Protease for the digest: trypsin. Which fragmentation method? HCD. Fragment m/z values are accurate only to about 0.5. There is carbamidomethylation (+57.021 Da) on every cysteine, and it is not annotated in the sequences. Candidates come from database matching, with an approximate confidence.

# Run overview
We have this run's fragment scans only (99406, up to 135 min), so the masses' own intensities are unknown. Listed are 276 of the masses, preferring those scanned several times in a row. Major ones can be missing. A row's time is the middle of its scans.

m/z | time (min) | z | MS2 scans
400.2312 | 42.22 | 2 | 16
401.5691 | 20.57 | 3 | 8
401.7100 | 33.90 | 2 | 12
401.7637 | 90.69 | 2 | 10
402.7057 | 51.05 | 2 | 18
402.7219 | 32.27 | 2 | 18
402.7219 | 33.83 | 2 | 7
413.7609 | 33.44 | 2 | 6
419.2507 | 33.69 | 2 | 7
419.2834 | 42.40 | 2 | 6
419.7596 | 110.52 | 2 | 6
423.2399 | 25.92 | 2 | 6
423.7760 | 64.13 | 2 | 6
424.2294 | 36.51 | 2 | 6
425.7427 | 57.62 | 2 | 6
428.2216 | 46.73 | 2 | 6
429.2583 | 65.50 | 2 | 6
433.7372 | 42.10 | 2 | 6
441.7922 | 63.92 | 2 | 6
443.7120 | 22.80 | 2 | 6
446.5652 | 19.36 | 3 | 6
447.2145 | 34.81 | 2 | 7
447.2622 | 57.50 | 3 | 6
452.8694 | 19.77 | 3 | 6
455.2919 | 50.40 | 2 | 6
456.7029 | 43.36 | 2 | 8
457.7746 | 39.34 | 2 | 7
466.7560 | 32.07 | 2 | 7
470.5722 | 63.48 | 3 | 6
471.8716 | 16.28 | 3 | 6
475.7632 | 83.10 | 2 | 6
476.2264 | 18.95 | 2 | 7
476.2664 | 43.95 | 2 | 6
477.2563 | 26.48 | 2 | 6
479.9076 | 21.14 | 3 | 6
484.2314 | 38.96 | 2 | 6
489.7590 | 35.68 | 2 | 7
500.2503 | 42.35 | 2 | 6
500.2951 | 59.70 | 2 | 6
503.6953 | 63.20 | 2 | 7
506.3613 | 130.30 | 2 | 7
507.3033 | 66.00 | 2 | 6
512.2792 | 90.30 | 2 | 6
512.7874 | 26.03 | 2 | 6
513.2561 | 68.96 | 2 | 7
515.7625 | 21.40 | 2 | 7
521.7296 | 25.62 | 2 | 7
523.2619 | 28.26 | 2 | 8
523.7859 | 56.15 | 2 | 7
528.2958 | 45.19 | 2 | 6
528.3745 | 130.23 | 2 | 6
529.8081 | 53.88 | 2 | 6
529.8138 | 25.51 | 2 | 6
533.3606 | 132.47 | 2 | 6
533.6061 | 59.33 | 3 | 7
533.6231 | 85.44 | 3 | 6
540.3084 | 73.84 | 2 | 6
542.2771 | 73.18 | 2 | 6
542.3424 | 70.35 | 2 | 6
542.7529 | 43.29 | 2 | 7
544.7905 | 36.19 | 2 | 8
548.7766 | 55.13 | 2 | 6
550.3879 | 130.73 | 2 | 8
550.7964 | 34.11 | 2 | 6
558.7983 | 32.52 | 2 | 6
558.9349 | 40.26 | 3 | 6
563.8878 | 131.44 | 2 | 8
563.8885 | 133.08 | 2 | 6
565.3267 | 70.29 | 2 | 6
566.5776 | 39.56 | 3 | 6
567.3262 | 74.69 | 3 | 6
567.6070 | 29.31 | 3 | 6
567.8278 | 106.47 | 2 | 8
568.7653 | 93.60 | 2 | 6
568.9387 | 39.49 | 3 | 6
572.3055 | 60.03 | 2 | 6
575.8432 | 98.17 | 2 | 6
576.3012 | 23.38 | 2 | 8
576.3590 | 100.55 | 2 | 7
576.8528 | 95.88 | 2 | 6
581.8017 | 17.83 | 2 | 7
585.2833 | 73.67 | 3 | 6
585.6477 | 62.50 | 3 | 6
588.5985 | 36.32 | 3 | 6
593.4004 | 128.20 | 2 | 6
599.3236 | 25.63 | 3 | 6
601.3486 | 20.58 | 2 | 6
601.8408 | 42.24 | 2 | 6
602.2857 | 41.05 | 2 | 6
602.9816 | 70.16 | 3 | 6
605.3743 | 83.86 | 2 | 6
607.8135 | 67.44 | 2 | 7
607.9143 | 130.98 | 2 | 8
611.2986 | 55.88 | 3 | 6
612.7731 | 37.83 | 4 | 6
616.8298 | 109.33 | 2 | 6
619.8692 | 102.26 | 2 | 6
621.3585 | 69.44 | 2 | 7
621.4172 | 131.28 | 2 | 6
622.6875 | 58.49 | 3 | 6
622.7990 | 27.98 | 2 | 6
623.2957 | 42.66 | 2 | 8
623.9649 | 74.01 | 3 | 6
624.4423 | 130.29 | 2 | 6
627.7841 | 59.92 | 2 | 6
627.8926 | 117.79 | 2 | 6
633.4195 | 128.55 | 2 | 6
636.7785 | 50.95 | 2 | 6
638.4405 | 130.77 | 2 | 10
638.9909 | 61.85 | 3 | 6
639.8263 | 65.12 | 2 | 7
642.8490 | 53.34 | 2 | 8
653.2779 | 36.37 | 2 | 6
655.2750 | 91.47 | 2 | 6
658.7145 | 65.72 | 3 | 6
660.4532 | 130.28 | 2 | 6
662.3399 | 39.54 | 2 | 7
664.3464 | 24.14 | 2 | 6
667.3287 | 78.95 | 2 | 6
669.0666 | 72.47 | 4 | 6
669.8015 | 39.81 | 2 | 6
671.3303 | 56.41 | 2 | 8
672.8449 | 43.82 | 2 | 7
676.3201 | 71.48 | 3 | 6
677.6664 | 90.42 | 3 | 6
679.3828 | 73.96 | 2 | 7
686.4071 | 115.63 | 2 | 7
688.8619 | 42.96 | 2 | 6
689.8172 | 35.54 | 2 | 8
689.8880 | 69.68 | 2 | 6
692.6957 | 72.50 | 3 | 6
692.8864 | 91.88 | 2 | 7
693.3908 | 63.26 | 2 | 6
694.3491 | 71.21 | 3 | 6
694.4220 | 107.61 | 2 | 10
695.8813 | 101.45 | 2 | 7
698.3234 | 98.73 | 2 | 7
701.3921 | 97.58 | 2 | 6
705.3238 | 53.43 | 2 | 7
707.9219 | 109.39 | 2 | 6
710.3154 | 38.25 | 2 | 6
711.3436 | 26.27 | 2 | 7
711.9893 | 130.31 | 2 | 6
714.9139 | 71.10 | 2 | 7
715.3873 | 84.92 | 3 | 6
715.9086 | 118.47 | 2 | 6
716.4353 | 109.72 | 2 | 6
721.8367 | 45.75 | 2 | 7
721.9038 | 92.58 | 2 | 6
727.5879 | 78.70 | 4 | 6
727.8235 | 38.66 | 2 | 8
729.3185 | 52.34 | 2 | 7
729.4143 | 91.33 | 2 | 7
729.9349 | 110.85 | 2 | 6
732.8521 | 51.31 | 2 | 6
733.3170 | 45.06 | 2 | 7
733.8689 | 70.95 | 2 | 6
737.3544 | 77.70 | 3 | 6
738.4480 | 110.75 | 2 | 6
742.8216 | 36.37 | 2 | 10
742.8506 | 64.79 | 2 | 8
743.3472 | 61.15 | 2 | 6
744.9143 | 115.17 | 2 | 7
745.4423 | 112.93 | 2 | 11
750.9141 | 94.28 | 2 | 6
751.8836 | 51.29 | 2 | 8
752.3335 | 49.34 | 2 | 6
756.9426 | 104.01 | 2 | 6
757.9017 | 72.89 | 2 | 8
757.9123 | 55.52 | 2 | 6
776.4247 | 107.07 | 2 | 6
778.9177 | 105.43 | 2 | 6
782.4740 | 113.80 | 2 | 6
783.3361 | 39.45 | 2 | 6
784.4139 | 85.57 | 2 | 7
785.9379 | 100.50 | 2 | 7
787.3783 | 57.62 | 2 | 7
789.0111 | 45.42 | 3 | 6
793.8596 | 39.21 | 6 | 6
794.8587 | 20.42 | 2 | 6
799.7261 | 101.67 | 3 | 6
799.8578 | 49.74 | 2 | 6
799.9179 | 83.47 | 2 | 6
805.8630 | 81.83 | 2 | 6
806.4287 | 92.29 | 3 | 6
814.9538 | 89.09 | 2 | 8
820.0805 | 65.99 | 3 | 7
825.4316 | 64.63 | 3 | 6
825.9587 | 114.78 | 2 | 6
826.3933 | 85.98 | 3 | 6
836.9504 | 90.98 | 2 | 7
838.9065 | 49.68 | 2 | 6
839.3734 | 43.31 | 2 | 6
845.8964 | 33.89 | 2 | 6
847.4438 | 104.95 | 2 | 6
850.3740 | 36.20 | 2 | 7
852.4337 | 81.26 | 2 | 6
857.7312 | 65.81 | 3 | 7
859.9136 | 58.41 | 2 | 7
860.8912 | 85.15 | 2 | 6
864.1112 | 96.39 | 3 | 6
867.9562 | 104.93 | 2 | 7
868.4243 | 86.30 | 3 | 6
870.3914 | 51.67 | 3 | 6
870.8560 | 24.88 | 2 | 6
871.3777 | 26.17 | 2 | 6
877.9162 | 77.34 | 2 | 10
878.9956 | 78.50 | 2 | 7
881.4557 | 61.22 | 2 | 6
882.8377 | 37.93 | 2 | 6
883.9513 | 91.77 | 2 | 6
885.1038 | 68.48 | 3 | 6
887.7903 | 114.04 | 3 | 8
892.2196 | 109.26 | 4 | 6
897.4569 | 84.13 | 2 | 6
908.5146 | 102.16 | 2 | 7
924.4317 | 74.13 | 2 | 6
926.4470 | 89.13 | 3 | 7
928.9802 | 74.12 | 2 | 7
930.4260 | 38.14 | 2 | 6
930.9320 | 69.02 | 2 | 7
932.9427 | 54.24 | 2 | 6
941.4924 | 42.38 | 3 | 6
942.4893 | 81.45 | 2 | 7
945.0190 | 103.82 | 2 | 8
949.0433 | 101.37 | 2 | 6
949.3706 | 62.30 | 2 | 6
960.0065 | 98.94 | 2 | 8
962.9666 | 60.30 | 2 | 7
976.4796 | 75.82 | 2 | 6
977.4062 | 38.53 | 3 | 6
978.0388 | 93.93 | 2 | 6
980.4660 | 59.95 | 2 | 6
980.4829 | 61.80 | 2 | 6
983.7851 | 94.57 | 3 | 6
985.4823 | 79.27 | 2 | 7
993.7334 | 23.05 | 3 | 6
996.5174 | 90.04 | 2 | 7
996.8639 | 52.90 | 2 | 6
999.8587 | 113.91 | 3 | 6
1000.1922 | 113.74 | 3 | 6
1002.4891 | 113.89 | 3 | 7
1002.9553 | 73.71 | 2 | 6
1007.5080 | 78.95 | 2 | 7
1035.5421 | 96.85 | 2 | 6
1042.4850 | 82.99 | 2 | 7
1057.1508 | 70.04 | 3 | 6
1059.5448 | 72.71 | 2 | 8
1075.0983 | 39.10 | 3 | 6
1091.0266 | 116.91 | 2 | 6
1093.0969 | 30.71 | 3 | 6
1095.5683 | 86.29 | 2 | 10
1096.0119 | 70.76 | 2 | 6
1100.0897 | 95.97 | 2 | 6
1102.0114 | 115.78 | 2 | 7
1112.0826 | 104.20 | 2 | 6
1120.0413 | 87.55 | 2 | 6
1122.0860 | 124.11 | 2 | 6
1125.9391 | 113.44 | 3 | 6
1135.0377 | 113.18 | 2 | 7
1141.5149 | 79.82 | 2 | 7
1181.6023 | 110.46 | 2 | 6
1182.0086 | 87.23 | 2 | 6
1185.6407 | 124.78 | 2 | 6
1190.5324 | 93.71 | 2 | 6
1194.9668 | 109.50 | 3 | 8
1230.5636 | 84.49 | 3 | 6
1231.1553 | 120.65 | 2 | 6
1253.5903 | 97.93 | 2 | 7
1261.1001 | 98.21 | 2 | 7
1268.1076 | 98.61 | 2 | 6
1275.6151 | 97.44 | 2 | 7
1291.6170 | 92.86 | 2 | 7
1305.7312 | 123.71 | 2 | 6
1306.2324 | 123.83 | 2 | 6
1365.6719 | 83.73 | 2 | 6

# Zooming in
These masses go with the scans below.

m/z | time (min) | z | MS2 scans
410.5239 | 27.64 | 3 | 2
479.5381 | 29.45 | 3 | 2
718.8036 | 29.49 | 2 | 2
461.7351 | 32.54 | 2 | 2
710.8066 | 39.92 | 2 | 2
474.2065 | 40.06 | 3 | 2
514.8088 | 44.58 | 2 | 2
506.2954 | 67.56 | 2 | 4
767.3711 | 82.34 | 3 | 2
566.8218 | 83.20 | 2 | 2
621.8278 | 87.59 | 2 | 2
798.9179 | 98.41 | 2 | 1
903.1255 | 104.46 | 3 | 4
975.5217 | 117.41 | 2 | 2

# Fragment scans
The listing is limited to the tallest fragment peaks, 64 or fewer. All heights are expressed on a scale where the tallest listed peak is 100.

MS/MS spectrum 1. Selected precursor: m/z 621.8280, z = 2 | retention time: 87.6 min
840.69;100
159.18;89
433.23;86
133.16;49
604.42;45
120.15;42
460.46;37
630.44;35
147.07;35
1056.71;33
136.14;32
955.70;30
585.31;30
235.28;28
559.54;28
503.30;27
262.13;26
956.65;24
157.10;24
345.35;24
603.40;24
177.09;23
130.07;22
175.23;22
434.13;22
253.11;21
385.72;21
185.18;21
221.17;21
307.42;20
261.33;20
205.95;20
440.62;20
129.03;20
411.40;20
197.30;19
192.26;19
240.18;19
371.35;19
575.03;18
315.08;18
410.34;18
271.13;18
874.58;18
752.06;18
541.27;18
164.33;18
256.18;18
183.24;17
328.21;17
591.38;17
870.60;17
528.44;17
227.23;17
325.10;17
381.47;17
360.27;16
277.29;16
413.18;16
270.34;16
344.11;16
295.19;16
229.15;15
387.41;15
Interpretation: WTDPLAVDLGR (very high)
Ions assigned: 175.23 (y1), 270.34 (b2-H2O), 345.35 (y3), 460.46 (y4), 559.54 (y5), 630.44 (y6), 840.69 (y8), 870.60 (a8), 955.70 (y9), 1056.71 (y10)

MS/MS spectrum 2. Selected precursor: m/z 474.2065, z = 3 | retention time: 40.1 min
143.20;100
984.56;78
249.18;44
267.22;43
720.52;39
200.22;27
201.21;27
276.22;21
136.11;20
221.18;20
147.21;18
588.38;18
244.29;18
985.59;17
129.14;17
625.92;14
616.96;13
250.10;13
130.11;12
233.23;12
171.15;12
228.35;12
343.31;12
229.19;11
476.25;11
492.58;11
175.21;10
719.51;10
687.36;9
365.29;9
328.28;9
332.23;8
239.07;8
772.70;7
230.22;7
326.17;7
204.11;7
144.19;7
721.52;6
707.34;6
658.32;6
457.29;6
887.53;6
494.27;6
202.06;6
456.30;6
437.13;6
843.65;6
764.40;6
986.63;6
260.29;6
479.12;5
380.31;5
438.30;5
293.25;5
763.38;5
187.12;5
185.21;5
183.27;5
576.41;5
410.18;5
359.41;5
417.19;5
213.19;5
Interpretation: GLEHPDDYESMK (very high)
Ions assigned: 129.14 (y1-H2O), 136.11 (immonium Y), 143.20 (a2), 147.21 (y1), 171.15 (b2), 183.27 (y3++), 260.29 (y2-H2O), 365.29 (y3), 437.13 (b4), 476.25 (y4-H2O), 492.58 (y8++), 494.27 (y4), 616.96 (y10-H2O++), 625.92 (y10++), 764.40 (b7), 887.53 (y7), 984.56 (y8), 985.59 (y8 13C)

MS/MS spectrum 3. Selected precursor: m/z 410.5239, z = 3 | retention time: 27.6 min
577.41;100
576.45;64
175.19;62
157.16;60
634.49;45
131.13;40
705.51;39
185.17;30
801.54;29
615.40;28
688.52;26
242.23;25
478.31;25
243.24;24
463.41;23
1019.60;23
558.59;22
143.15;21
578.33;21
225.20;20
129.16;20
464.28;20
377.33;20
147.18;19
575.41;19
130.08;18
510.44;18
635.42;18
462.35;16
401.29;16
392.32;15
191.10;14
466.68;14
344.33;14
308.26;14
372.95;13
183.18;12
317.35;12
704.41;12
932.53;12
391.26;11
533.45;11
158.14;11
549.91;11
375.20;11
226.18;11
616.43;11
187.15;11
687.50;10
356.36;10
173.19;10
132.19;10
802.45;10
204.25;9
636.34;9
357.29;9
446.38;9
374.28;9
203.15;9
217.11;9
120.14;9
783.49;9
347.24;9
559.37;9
Interpretation: LPSMGEHTSDR (very high)
Ions assigned: 157.16 (y1-H2O), 175.19 (y1), 183.18 (a2), 308.26 (y5++ or b6++), 372.95 (y6++ or y10+++), 377.33 (y3), 401.29 (y7++ or a4), 478.31 (y4), 510.44 (y9++), 615.40 (y5 or b6), 801.54 (y7), 802.45 (y7 13C), 932.53 (y8), 1019.60 (y9)

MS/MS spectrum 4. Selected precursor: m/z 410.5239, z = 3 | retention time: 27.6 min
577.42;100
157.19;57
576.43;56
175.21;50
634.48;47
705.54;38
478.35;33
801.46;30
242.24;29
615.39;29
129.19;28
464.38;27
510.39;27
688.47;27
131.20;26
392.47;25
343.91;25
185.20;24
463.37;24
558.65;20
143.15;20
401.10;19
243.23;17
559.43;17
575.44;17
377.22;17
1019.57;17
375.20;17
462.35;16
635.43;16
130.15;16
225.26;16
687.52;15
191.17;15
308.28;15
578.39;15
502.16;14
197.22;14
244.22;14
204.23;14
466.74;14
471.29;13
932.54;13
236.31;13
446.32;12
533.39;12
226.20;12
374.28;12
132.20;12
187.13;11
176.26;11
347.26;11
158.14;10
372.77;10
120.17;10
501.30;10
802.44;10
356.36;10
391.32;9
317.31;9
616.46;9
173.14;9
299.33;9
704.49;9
The same precursor as scan 3 and at about the same time. Shared peaks include that scan's y1, y4, y7, y8, y9 and y9++.
Interpretation: LPSMGEHTSDR (very high)
Ions assigned: 157.19 (y1-H2O), 175.21 (y1), 299.33 (b6-H2O++ or y5-H2O++), 308.28 (y5++ or b6++), 372.77 (y6++), 466.74 (y8++), 478.35 (y4), 510.39 (y9++), 615.39 (y5 or b6), 801.46 (y7), 802.44 (y7 13C), 932.54 (y8), 1019.57 (y9)

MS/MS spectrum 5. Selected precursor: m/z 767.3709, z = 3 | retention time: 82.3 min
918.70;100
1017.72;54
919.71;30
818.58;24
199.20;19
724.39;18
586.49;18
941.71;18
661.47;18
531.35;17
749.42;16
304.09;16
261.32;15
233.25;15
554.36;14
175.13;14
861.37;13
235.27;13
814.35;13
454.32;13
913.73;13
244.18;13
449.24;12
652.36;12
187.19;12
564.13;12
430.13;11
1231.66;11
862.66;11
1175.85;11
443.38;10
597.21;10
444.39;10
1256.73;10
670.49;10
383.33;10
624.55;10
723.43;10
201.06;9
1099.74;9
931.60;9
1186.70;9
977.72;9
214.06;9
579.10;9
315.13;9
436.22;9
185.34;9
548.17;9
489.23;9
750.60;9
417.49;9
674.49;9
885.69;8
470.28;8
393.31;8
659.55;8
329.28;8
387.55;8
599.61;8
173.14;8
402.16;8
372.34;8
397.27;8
Interpretation: GENVQAAEAAGADVVGSDELIER (very high)
Ions assigned: 175.13 (y1), 187.19 (b2), 304.09 (y2), 372.34 (a4), 383.33 (b4-NH3), 417.49 (y3), 659.55 (y5), 670.49 (b7), 861.37 (y7), 918.70 (y8), 919.71 (y8 13C), 941.71 (b10), 1017.72 (y9), 1099.74 (y10-NH3), 1231.66 (y11)

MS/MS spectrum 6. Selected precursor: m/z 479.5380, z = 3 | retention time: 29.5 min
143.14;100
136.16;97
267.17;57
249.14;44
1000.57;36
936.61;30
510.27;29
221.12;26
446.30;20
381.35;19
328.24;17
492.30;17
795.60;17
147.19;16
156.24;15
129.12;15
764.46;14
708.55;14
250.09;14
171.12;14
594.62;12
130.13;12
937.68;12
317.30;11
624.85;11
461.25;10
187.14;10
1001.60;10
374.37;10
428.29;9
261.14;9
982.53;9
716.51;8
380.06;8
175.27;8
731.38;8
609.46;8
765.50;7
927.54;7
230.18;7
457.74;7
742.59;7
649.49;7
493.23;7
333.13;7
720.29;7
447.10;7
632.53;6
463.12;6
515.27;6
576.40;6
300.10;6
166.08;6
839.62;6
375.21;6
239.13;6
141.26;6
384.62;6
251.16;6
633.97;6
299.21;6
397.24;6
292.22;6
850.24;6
Against scan 2, this peptide measures about 15.99 Da heavier. The peaks in common include that scan's b2, b7 and y1. Moved by the same mass, divided by the ion's charge: scan 2's y3 to 381.35, y4 to 510.27, y8 to 1000.57, y10++ to 633.97.
Interpretation: GLEHPDDYESM(ox)K (very high)
Ions assigned: 129.12 (y1-H2O), 136.16 (immonium Y), 143.14 (a2), 147.19 (y1), 171.12 (b2), 300.10 (b3), 380.06 (y9+++), 381.35 (y3), 510.27 (y4), 624.85 (y10-H2O++), 633.97 (y10++), 649.49 (b6), 764.46 (b7), 765.50 (b7 13C), 927.54 (b8), 1000.57 (y8), 1001.60 (y8 13C)

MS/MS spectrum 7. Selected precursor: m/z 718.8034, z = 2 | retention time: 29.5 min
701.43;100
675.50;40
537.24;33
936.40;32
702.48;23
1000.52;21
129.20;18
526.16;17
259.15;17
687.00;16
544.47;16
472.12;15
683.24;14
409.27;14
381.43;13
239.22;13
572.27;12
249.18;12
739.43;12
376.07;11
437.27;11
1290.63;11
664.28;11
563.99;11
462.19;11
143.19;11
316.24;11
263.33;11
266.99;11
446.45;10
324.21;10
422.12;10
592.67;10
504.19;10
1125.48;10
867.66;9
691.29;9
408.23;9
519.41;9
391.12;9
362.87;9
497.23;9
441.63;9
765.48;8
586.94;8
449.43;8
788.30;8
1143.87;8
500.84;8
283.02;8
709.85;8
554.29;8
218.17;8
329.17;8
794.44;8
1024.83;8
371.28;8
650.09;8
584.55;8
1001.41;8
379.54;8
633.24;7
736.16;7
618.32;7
Compared with scan 2, the neutral mass is about 15.99 Da heavier. Shared peaks include scan 2's b4. Shifted by that mass, divided by the ion's charge: scan 2's y3 to 381.43, y8 to 1000.52, y8++ to 500.84.
Interpretation: GLEHPDDYESM(ox)K (high)
Ions assigned: 129.20 (y1-H2O), 143.19 (a2), 381.43 (y3), 409.27 (a4), 437.27 (b4), 500.84 (y8++), 709.85 (precursor-H2O++), 788.30 (y6), 1000.52 (y8), 1001.41 (y8 13C), 1125.48 (b10-H2O), 1290.63 (b11)

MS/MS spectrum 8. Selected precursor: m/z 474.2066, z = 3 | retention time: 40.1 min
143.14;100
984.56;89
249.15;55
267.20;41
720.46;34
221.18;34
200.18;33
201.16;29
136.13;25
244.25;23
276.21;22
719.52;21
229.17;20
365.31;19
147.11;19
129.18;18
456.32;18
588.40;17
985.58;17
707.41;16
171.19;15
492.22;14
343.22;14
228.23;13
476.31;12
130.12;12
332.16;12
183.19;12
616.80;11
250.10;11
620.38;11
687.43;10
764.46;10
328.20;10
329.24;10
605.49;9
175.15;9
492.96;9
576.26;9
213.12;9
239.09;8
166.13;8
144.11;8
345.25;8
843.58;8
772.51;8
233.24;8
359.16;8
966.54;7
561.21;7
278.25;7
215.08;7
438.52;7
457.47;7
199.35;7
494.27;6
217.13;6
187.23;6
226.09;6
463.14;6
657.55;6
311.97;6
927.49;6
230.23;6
Same precursor as scan 2 and at about the same time. Recurring here: scan 2's b2, b7, y1, y3, y3++, y4, y8 and y8++.
Interpretation: GLEHPDDYESMK (very high)
Ions assigned: 129.18 (y1-H2O), 136.13 (immonium Y), 143.14 (a2), 147.11 (y1), 171.19 (b2), 183.19 (y3++), 278.25 (y2), 365.31 (y3), 476.31 (y4-H2O), 492.96 (y8++), 494.27 (y4), 561.21 (y9++), 657.55 (y5), 764.46 (b7), 772.51 (y6), 927.49 (b8), 966.54 (y8-H2O), 984.56 (y8), 985.58 (y8 13C)

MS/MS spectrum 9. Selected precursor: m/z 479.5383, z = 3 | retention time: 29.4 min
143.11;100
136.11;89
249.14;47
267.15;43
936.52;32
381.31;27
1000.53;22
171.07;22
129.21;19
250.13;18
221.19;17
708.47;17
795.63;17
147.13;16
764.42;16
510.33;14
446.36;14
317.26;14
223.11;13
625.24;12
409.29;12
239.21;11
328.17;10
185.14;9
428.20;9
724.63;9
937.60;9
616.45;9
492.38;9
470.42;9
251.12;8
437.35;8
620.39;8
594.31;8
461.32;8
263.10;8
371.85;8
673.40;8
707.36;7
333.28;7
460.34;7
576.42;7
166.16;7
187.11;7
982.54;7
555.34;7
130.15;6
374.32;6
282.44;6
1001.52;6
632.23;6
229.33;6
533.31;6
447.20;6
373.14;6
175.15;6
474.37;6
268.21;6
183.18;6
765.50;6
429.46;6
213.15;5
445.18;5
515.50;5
The same neutral mass as scan 7, in a different charge state and at about the same time. Recurring here: scan 7's b4, y3 and y8.
Interpretation: GLEHPDDYESM(ox)K (very high)
Ions assigned: 129.21 (y1-H2O), 136.11 (immonium Y), 143.11 (a2), 147.13 (y1), 171.07 (b2), 381.31 (y3), 409.29 (a4), 437.35 (b4), 510.33 (y4), 673.40 (y5), 764.42 (b7), 765.50 (b7 13C), 1000.53 (y8), 1001.52 (y8 13C)

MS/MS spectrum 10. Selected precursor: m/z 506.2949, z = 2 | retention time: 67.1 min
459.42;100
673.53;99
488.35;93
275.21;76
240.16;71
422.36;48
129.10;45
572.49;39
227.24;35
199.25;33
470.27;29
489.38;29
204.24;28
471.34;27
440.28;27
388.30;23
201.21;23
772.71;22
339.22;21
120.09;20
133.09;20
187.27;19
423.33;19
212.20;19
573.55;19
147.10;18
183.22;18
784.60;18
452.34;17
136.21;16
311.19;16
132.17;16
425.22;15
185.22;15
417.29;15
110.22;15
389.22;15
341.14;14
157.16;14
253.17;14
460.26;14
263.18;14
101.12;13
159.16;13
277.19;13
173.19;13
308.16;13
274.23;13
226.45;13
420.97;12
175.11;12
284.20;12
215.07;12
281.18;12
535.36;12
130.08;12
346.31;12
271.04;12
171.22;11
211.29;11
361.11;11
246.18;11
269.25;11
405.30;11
Interpretation: (pyro)-QQVTIAIAGK (very high)
Ions assigned: 129.10 (y1-H2O), 147.10 (y1), 204.24 (y2), 212.20 (a2), 240.16 (b2), 275.21 (y3), 311.19 (a3), 339.22 (b3), 388.30 (y4), 422.36 (b4-H2O), 440.28 (b4), 459.42 (y5), 460.26 (y5 13C), 535.36 (b5-H2O), 572.49 (y6), 573.55 (y6 13C), 673.53 (y7), 772.71 (y8)

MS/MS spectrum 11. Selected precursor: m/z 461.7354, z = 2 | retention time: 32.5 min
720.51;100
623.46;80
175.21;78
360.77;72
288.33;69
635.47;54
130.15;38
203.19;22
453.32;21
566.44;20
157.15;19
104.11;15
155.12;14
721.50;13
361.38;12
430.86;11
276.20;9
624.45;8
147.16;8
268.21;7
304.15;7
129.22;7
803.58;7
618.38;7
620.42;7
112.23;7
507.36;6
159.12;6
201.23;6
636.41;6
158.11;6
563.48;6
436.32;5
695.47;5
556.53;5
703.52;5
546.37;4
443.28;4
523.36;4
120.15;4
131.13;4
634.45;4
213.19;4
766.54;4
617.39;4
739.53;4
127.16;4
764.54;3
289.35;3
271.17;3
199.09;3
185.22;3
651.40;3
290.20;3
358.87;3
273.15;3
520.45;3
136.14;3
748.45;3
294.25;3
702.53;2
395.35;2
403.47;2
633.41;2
Interpretation: TTPGLYDR (very high)
Ions assigned: 136.14 (immonium Y), 157.15 (y1-H2O), 175.21 (y1 or a2), 185.22 (b2-H2O), 203.19 (b2), 360.77 (y6++), 436.32 (y3-NH3), 453.32 (y3), 566.44 (y4), 623.46 (y5), 624.45 (y5 13C), 633.41 (b6), 702.53 (y6-H2O), 703.52 (y6-NH3), 720.51 (y6), 721.50 (y6 13C), 748.45 (b7), 803.58 (y7-H2O)

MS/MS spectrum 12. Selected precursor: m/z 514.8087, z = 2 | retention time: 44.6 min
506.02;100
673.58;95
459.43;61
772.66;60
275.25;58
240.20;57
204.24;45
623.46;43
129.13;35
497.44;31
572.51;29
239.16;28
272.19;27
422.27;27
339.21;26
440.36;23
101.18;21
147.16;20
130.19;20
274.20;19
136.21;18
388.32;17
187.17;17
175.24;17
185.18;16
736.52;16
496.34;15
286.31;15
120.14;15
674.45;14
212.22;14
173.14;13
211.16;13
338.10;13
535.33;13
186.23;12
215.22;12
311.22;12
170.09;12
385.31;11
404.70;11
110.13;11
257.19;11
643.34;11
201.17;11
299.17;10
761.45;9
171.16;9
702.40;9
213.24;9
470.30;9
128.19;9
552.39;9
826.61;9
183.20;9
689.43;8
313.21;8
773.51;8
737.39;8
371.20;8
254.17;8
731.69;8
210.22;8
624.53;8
Relative to scan 10, the neutral mass is about 17.03 Da heavier. Recurring here: scan 10's y1, y2, y3, y4, y5, y6, y7 and y8. Shifted by that mass: scan 10's b2 to 257.19.
Interpretation: QQVTIAIAGK (very high)
Ions assigned: 101.18 (a1), 129.13 (y1-H2O), 147.16 (y1), 187.17 (y2-NH3), 204.24 (y2), 239.16 (b2-H2O), 240.20 (b2-NH3), 257.19 (b2), 275.25 (y3), 339.21 (b3-NH3), 388.32 (y4), 440.36 (b4-NH3), 459.43 (y5), 506.02 (precursor-H2O++), 552.39 (b5-H2O), 572.51 (y6), 623.46 (b6-H2O), 624.53 (b6-H2O 13C), 673.58 (y7), 674.45 (y7 13C), 736.52 (b7-H2O), 737.39 (b7-H2O 13C), 772.66 (y8), 773.51 (y8 13C)

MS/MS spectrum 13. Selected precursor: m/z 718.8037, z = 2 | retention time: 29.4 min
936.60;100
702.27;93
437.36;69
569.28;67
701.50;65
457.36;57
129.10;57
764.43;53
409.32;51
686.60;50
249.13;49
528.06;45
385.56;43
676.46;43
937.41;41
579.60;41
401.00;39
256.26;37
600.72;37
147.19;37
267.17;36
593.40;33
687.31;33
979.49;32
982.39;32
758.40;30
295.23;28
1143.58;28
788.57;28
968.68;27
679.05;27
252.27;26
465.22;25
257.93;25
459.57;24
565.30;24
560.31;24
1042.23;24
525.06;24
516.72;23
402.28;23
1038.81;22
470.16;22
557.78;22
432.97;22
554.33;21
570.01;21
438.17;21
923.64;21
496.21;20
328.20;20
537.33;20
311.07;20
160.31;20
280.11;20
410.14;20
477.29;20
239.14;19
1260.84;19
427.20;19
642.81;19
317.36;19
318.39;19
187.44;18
The same neutral mass as scan 9, at another charge and at about the same time. The peaks in common include scan 9's b4, b7 and y1.
Interpretation: GLEHPDDYESM(ox)K (very high)
Ions assigned: 129.10 (y1-H2O), 147.19 (y1), 409.32 (a4), 437.36 (b4), 438.17 (b4 13C), 569.28 (y9++), 764.43 (b7), 788.57 (y6), 1143.58 (b10)

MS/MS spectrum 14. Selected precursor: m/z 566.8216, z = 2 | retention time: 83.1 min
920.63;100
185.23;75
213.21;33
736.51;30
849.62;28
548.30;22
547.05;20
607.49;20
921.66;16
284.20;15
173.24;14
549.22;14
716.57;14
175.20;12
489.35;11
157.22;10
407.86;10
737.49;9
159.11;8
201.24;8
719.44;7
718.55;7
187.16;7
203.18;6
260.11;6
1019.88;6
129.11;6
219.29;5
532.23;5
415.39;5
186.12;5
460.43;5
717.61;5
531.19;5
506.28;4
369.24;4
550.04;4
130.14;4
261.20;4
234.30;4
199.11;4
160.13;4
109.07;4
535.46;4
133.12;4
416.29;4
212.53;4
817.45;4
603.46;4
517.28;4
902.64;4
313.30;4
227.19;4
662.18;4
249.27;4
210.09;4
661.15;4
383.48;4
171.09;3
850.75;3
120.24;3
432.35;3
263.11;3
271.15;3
Interpretation: none found

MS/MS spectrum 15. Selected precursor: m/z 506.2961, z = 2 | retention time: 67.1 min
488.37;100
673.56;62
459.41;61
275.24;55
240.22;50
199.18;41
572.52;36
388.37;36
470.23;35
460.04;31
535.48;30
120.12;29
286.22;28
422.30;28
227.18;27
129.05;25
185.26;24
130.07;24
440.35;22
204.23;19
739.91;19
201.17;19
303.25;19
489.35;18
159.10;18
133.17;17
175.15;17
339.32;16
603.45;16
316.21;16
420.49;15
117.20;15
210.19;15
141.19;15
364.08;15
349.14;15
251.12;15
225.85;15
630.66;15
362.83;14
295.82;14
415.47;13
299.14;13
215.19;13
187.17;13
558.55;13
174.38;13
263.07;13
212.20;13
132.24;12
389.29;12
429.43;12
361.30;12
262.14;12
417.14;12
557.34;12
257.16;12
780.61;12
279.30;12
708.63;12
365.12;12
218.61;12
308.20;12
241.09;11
Same precursor as scan 10 and at about the same time. Shared peaks include that scan's b3, b4, y2, y3, y4, y5, y6 and y7.
Interpretation: (pyro)-QQVTIAIAGK (very high)
Ions assigned: 187.17 (y2-NH3), 204.23 (y2), 212.20 (a2), 240.22 (b2), 275.24 (y3), 339.32 (b3), 388.37 (y4), 389.29 (y4 13C), 422.30 (b4-H2O), 440.35 (b4), 459.41 (y5), 535.48 (b5-H2O), 572.52 (y6), 673.56 (y7)

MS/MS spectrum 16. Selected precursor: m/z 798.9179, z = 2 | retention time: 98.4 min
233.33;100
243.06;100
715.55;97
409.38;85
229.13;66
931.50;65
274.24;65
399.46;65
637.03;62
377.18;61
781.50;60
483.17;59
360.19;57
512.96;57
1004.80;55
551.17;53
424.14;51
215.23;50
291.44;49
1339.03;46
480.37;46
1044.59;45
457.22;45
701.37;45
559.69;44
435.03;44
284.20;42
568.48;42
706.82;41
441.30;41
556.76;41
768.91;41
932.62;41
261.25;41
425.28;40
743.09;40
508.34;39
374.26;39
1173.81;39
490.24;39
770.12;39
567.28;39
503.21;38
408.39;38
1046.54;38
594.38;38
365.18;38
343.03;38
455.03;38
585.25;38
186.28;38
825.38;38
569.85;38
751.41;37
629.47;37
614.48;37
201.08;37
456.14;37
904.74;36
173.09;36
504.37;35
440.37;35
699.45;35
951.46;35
Interpretation: M(ox)LYELTQLVTDVR (very high)
Ions assigned: 243.06 (b2-H2O), 261.25 (b2), 274.24 (y2), 424.14 (b3), 490.24 (y4), 931.50 (y8), 932.62 (y8 13C), 1044.59 (y9), 1173.81 (y10)

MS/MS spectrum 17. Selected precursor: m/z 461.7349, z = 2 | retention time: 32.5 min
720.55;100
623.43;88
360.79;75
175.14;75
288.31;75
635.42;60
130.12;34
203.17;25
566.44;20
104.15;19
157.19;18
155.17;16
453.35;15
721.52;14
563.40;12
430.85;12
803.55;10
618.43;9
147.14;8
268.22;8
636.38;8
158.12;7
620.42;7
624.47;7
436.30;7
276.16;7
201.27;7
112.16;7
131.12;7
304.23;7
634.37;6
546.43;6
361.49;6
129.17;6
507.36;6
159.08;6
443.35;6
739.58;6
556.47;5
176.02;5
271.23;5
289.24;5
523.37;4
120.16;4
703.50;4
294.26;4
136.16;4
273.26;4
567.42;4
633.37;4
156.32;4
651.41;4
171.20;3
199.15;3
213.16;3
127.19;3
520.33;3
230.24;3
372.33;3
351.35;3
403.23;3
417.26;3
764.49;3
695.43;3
The same precursor as scan 11 and at about the same time. Recurring here: scan 11's b2, b6, y3, y4, y5, y6 and y6++.
Interpretation: TTPGLYDR (very high)
Ions assigned: 136.16 (immonium Y), 157.19 (y1-H2O), 175.14 (y1 or a2), 203.17 (b2), 273.26 (y2-NH3), 360.79 (y6++), 436.30 (y3-NH3), 453.35 (y3), 566.44 (y4), 567.42 (y4 13C), 623.43 (y5), 624.47 (y5 13C), 633.37 (b6), 703.50 (y6-NH3), 720.55 (y6), 721.52 (y6 13C), 803.55 (y7-H2O)

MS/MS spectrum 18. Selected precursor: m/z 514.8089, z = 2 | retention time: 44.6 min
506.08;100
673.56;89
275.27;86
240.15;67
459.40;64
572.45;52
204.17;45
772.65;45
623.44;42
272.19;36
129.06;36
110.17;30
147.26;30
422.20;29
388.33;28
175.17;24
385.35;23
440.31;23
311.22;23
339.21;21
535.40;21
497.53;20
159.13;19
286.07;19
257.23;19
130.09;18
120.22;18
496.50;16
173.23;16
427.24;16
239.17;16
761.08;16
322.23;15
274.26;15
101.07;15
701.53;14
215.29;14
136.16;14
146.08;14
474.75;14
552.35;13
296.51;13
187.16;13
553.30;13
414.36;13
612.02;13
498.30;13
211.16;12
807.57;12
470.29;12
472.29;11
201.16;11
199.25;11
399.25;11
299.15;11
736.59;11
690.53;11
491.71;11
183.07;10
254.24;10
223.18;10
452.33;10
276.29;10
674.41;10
Same precursor as scan 12 and at about the same time. Recurring here: that scan's y1, y2, y3, y4, y5, y6, y7 and y8.
Interpretation: QQVTIAIAGK (very high)
Ions assigned: 101.07 (a1), 147.26 (y1), 187.16 (y2-NH3), 204.17 (y2), 239.17 (b2-H2O), 240.15 (b2-NH3), 257.23 (b2), 275.27 (y3), 339.21 (b3-NH3), 388.33 (y4), 440.31 (b4-NH3), 459.40 (y5), 506.08 (precursor-H2O++), 552.35 (b5-H2O), 572.45 (y6), 623.44 (b6-H2O), 673.56 (y7), 674.41 (y7 13C), 736.59 (b7-H2O), 772.65 (y8), 807.57 (b8-H2O)

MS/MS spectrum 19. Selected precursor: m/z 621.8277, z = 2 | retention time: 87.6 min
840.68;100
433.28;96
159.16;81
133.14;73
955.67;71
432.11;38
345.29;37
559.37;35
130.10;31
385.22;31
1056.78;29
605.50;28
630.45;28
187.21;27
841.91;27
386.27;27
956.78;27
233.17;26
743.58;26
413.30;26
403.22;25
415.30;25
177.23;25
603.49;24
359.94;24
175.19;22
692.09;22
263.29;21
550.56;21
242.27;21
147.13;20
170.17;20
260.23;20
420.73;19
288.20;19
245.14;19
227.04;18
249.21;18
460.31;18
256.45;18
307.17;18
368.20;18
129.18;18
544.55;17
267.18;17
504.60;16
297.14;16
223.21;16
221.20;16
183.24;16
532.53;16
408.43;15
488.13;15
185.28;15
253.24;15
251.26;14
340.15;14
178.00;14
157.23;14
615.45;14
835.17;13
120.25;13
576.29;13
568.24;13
Same precursor as scan 1 and at about the same time. The peaks in common include scan 1's y1, y3, y4, y5, y6, y8, y9 and y10.
Interpretation: WTDPLAVDLGR (very high)
Ions assigned: 157.23 (y1-H2O), 175.19 (y1), 260.23 (a2), 288.20 (b2), 345.29 (y3), 385.22 (b3-H2O), 403.22 (b3), 460.31 (y4), 559.37 (y5), 630.45 (y6), 743.58 (y7), 840.68 (y8), 955.67 (y9), 956.78 (y9 13C), 1056.78 (y10)

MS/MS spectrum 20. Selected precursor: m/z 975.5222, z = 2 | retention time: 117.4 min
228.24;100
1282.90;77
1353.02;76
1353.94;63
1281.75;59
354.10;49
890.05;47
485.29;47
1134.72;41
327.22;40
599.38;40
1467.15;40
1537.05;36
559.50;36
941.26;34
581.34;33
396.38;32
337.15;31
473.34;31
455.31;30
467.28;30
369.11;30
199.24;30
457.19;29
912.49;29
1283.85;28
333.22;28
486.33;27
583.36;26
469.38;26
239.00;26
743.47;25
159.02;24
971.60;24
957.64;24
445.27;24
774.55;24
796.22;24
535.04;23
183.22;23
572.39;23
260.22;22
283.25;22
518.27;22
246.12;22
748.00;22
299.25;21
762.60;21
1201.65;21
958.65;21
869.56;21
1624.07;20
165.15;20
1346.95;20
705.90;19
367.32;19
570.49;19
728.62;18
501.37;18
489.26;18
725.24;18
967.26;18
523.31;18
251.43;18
Interpretation: INVSAIAFNQMTTLLDAK (very high)
Ions assigned: 228.24 (b2), 299.25 (a3), 327.22 (b3), 333.22 (y3), 396.38 (b4-H2O), 467.28 (b5-H2O), 485.29 (b5), 559.50 (y5), 570.49 (a6), 581.34 (b6-NH3), 743.47 (y7-H2O), 912.49 (b9-H2O), 1134.72 (y10), 1281.75 (y11), 1353.02 (y12), 1353.94 (y12 13C), 1537.05 (y14), 1624.07 (y15)

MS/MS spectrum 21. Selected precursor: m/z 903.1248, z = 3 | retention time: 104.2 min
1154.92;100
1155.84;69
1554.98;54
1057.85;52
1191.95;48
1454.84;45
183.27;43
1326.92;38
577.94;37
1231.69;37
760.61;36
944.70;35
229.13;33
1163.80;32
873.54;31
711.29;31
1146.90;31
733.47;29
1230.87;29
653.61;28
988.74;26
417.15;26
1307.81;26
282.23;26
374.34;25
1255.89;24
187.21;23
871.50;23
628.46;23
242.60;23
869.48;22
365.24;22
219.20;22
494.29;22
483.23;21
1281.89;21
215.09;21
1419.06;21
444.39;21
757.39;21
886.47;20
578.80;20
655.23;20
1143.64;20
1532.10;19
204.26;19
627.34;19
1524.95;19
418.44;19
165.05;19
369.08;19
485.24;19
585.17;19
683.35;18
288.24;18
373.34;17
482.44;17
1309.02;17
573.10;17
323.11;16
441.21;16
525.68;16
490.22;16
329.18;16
Interpretation: VFSSYDVEHVYQVPLALEEQGLGK (very high)
Ions assigned: 187.21 (y2-NH3), 204.26 (y2), 374.34 (y4), 577.94 (y11++), 760.61 (y7), 873.54 (y8), 944.70 (y9), 1057.85 (y10), 1154.92 (y11), 1155.84 (y11 13C), 1163.80 (b10), 1326.92 (b11), 1454.84 (b12)

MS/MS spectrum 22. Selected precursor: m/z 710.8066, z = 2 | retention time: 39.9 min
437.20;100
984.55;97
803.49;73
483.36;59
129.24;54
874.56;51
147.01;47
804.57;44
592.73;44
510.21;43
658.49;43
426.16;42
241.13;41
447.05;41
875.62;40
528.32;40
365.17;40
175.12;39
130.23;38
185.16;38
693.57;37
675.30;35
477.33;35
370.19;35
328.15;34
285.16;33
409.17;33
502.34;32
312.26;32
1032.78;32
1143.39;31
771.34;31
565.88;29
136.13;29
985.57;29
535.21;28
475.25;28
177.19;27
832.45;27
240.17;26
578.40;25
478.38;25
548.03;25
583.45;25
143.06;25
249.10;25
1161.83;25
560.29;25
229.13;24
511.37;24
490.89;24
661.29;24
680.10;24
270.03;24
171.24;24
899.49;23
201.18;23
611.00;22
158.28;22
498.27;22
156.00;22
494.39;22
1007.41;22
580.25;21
The same neutral mass as scan 8, in a different charge state and at about the same time. The peaks in common include scan 8's b2, y1, y3, y4 and y8.
Interpretation: GLEHPDDYESMK (very high)
Ions assigned: 136.13 (immonium Y), 143.06 (a2), 147.01 (y1), 171.24 (b2), 365.17 (y3), 437.20 (b4), 494.39 (y4), 984.55 (y8), 985.57 (y8 13C), 1143.39 (b10)

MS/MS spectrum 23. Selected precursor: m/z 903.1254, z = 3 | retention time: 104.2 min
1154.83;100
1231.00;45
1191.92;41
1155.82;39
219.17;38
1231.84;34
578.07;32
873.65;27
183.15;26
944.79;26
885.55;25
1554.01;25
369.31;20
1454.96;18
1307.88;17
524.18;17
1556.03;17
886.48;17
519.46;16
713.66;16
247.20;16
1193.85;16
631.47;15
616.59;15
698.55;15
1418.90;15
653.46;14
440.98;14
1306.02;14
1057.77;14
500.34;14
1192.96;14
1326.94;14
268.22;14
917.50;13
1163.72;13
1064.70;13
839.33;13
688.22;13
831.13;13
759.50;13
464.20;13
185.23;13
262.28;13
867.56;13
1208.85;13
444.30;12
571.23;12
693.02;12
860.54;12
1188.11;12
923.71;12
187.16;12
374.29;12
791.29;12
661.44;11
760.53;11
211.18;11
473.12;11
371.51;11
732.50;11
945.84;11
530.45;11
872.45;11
The same precursor as scan 21 and at about the same time. Recurring here: that scan's b11, b12, y4, y8, y9, y10, y11 and y11++.
Interpretation: VFSSYDVEHVYQVPLALEEQGLGK (very high)
Ions assigned: 219.17 (a2), 247.20 (b2), 374.29 (y4), 473.12 (y9++), 578.07 (y11++), 631.47 (y6), 873.65 (y8), 944.79 (y9), 945.84 (y9 13C), 1057.77 (y10), 1064.70 (b9), 1154.83 (y11), 1155.82 (y11 13C), 1163.72 (b10), 1231.00 (y22++), 1326.94 (b11), 1454.96 (b12), 1554.01 (b13)

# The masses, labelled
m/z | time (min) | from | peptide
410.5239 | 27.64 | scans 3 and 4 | LPSMGEHTSDR
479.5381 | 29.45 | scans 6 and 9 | GLEHPDDYESM(ox)K
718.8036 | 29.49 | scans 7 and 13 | GLEHPDDYESM(ox)K
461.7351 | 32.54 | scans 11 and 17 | TTPGLYDR
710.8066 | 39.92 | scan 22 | GLEHPDDYESMK
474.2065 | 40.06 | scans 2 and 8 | GLEHPDDYESMK
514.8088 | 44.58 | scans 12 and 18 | QQVTIAIAGK
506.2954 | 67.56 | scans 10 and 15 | (pyro)-QQVTIAIAGK
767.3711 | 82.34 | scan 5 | GENVQAAEAAGADVVGSDELIER
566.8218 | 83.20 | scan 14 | unknown
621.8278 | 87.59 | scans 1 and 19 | WTDPLAVDLGR
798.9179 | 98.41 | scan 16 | M(ox)LYELTQLVTDVR
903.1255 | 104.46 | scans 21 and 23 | VFSSYDVEHVYQVPLALEEQGLGK
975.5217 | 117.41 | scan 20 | INVSAIAFNQMTTLLDAK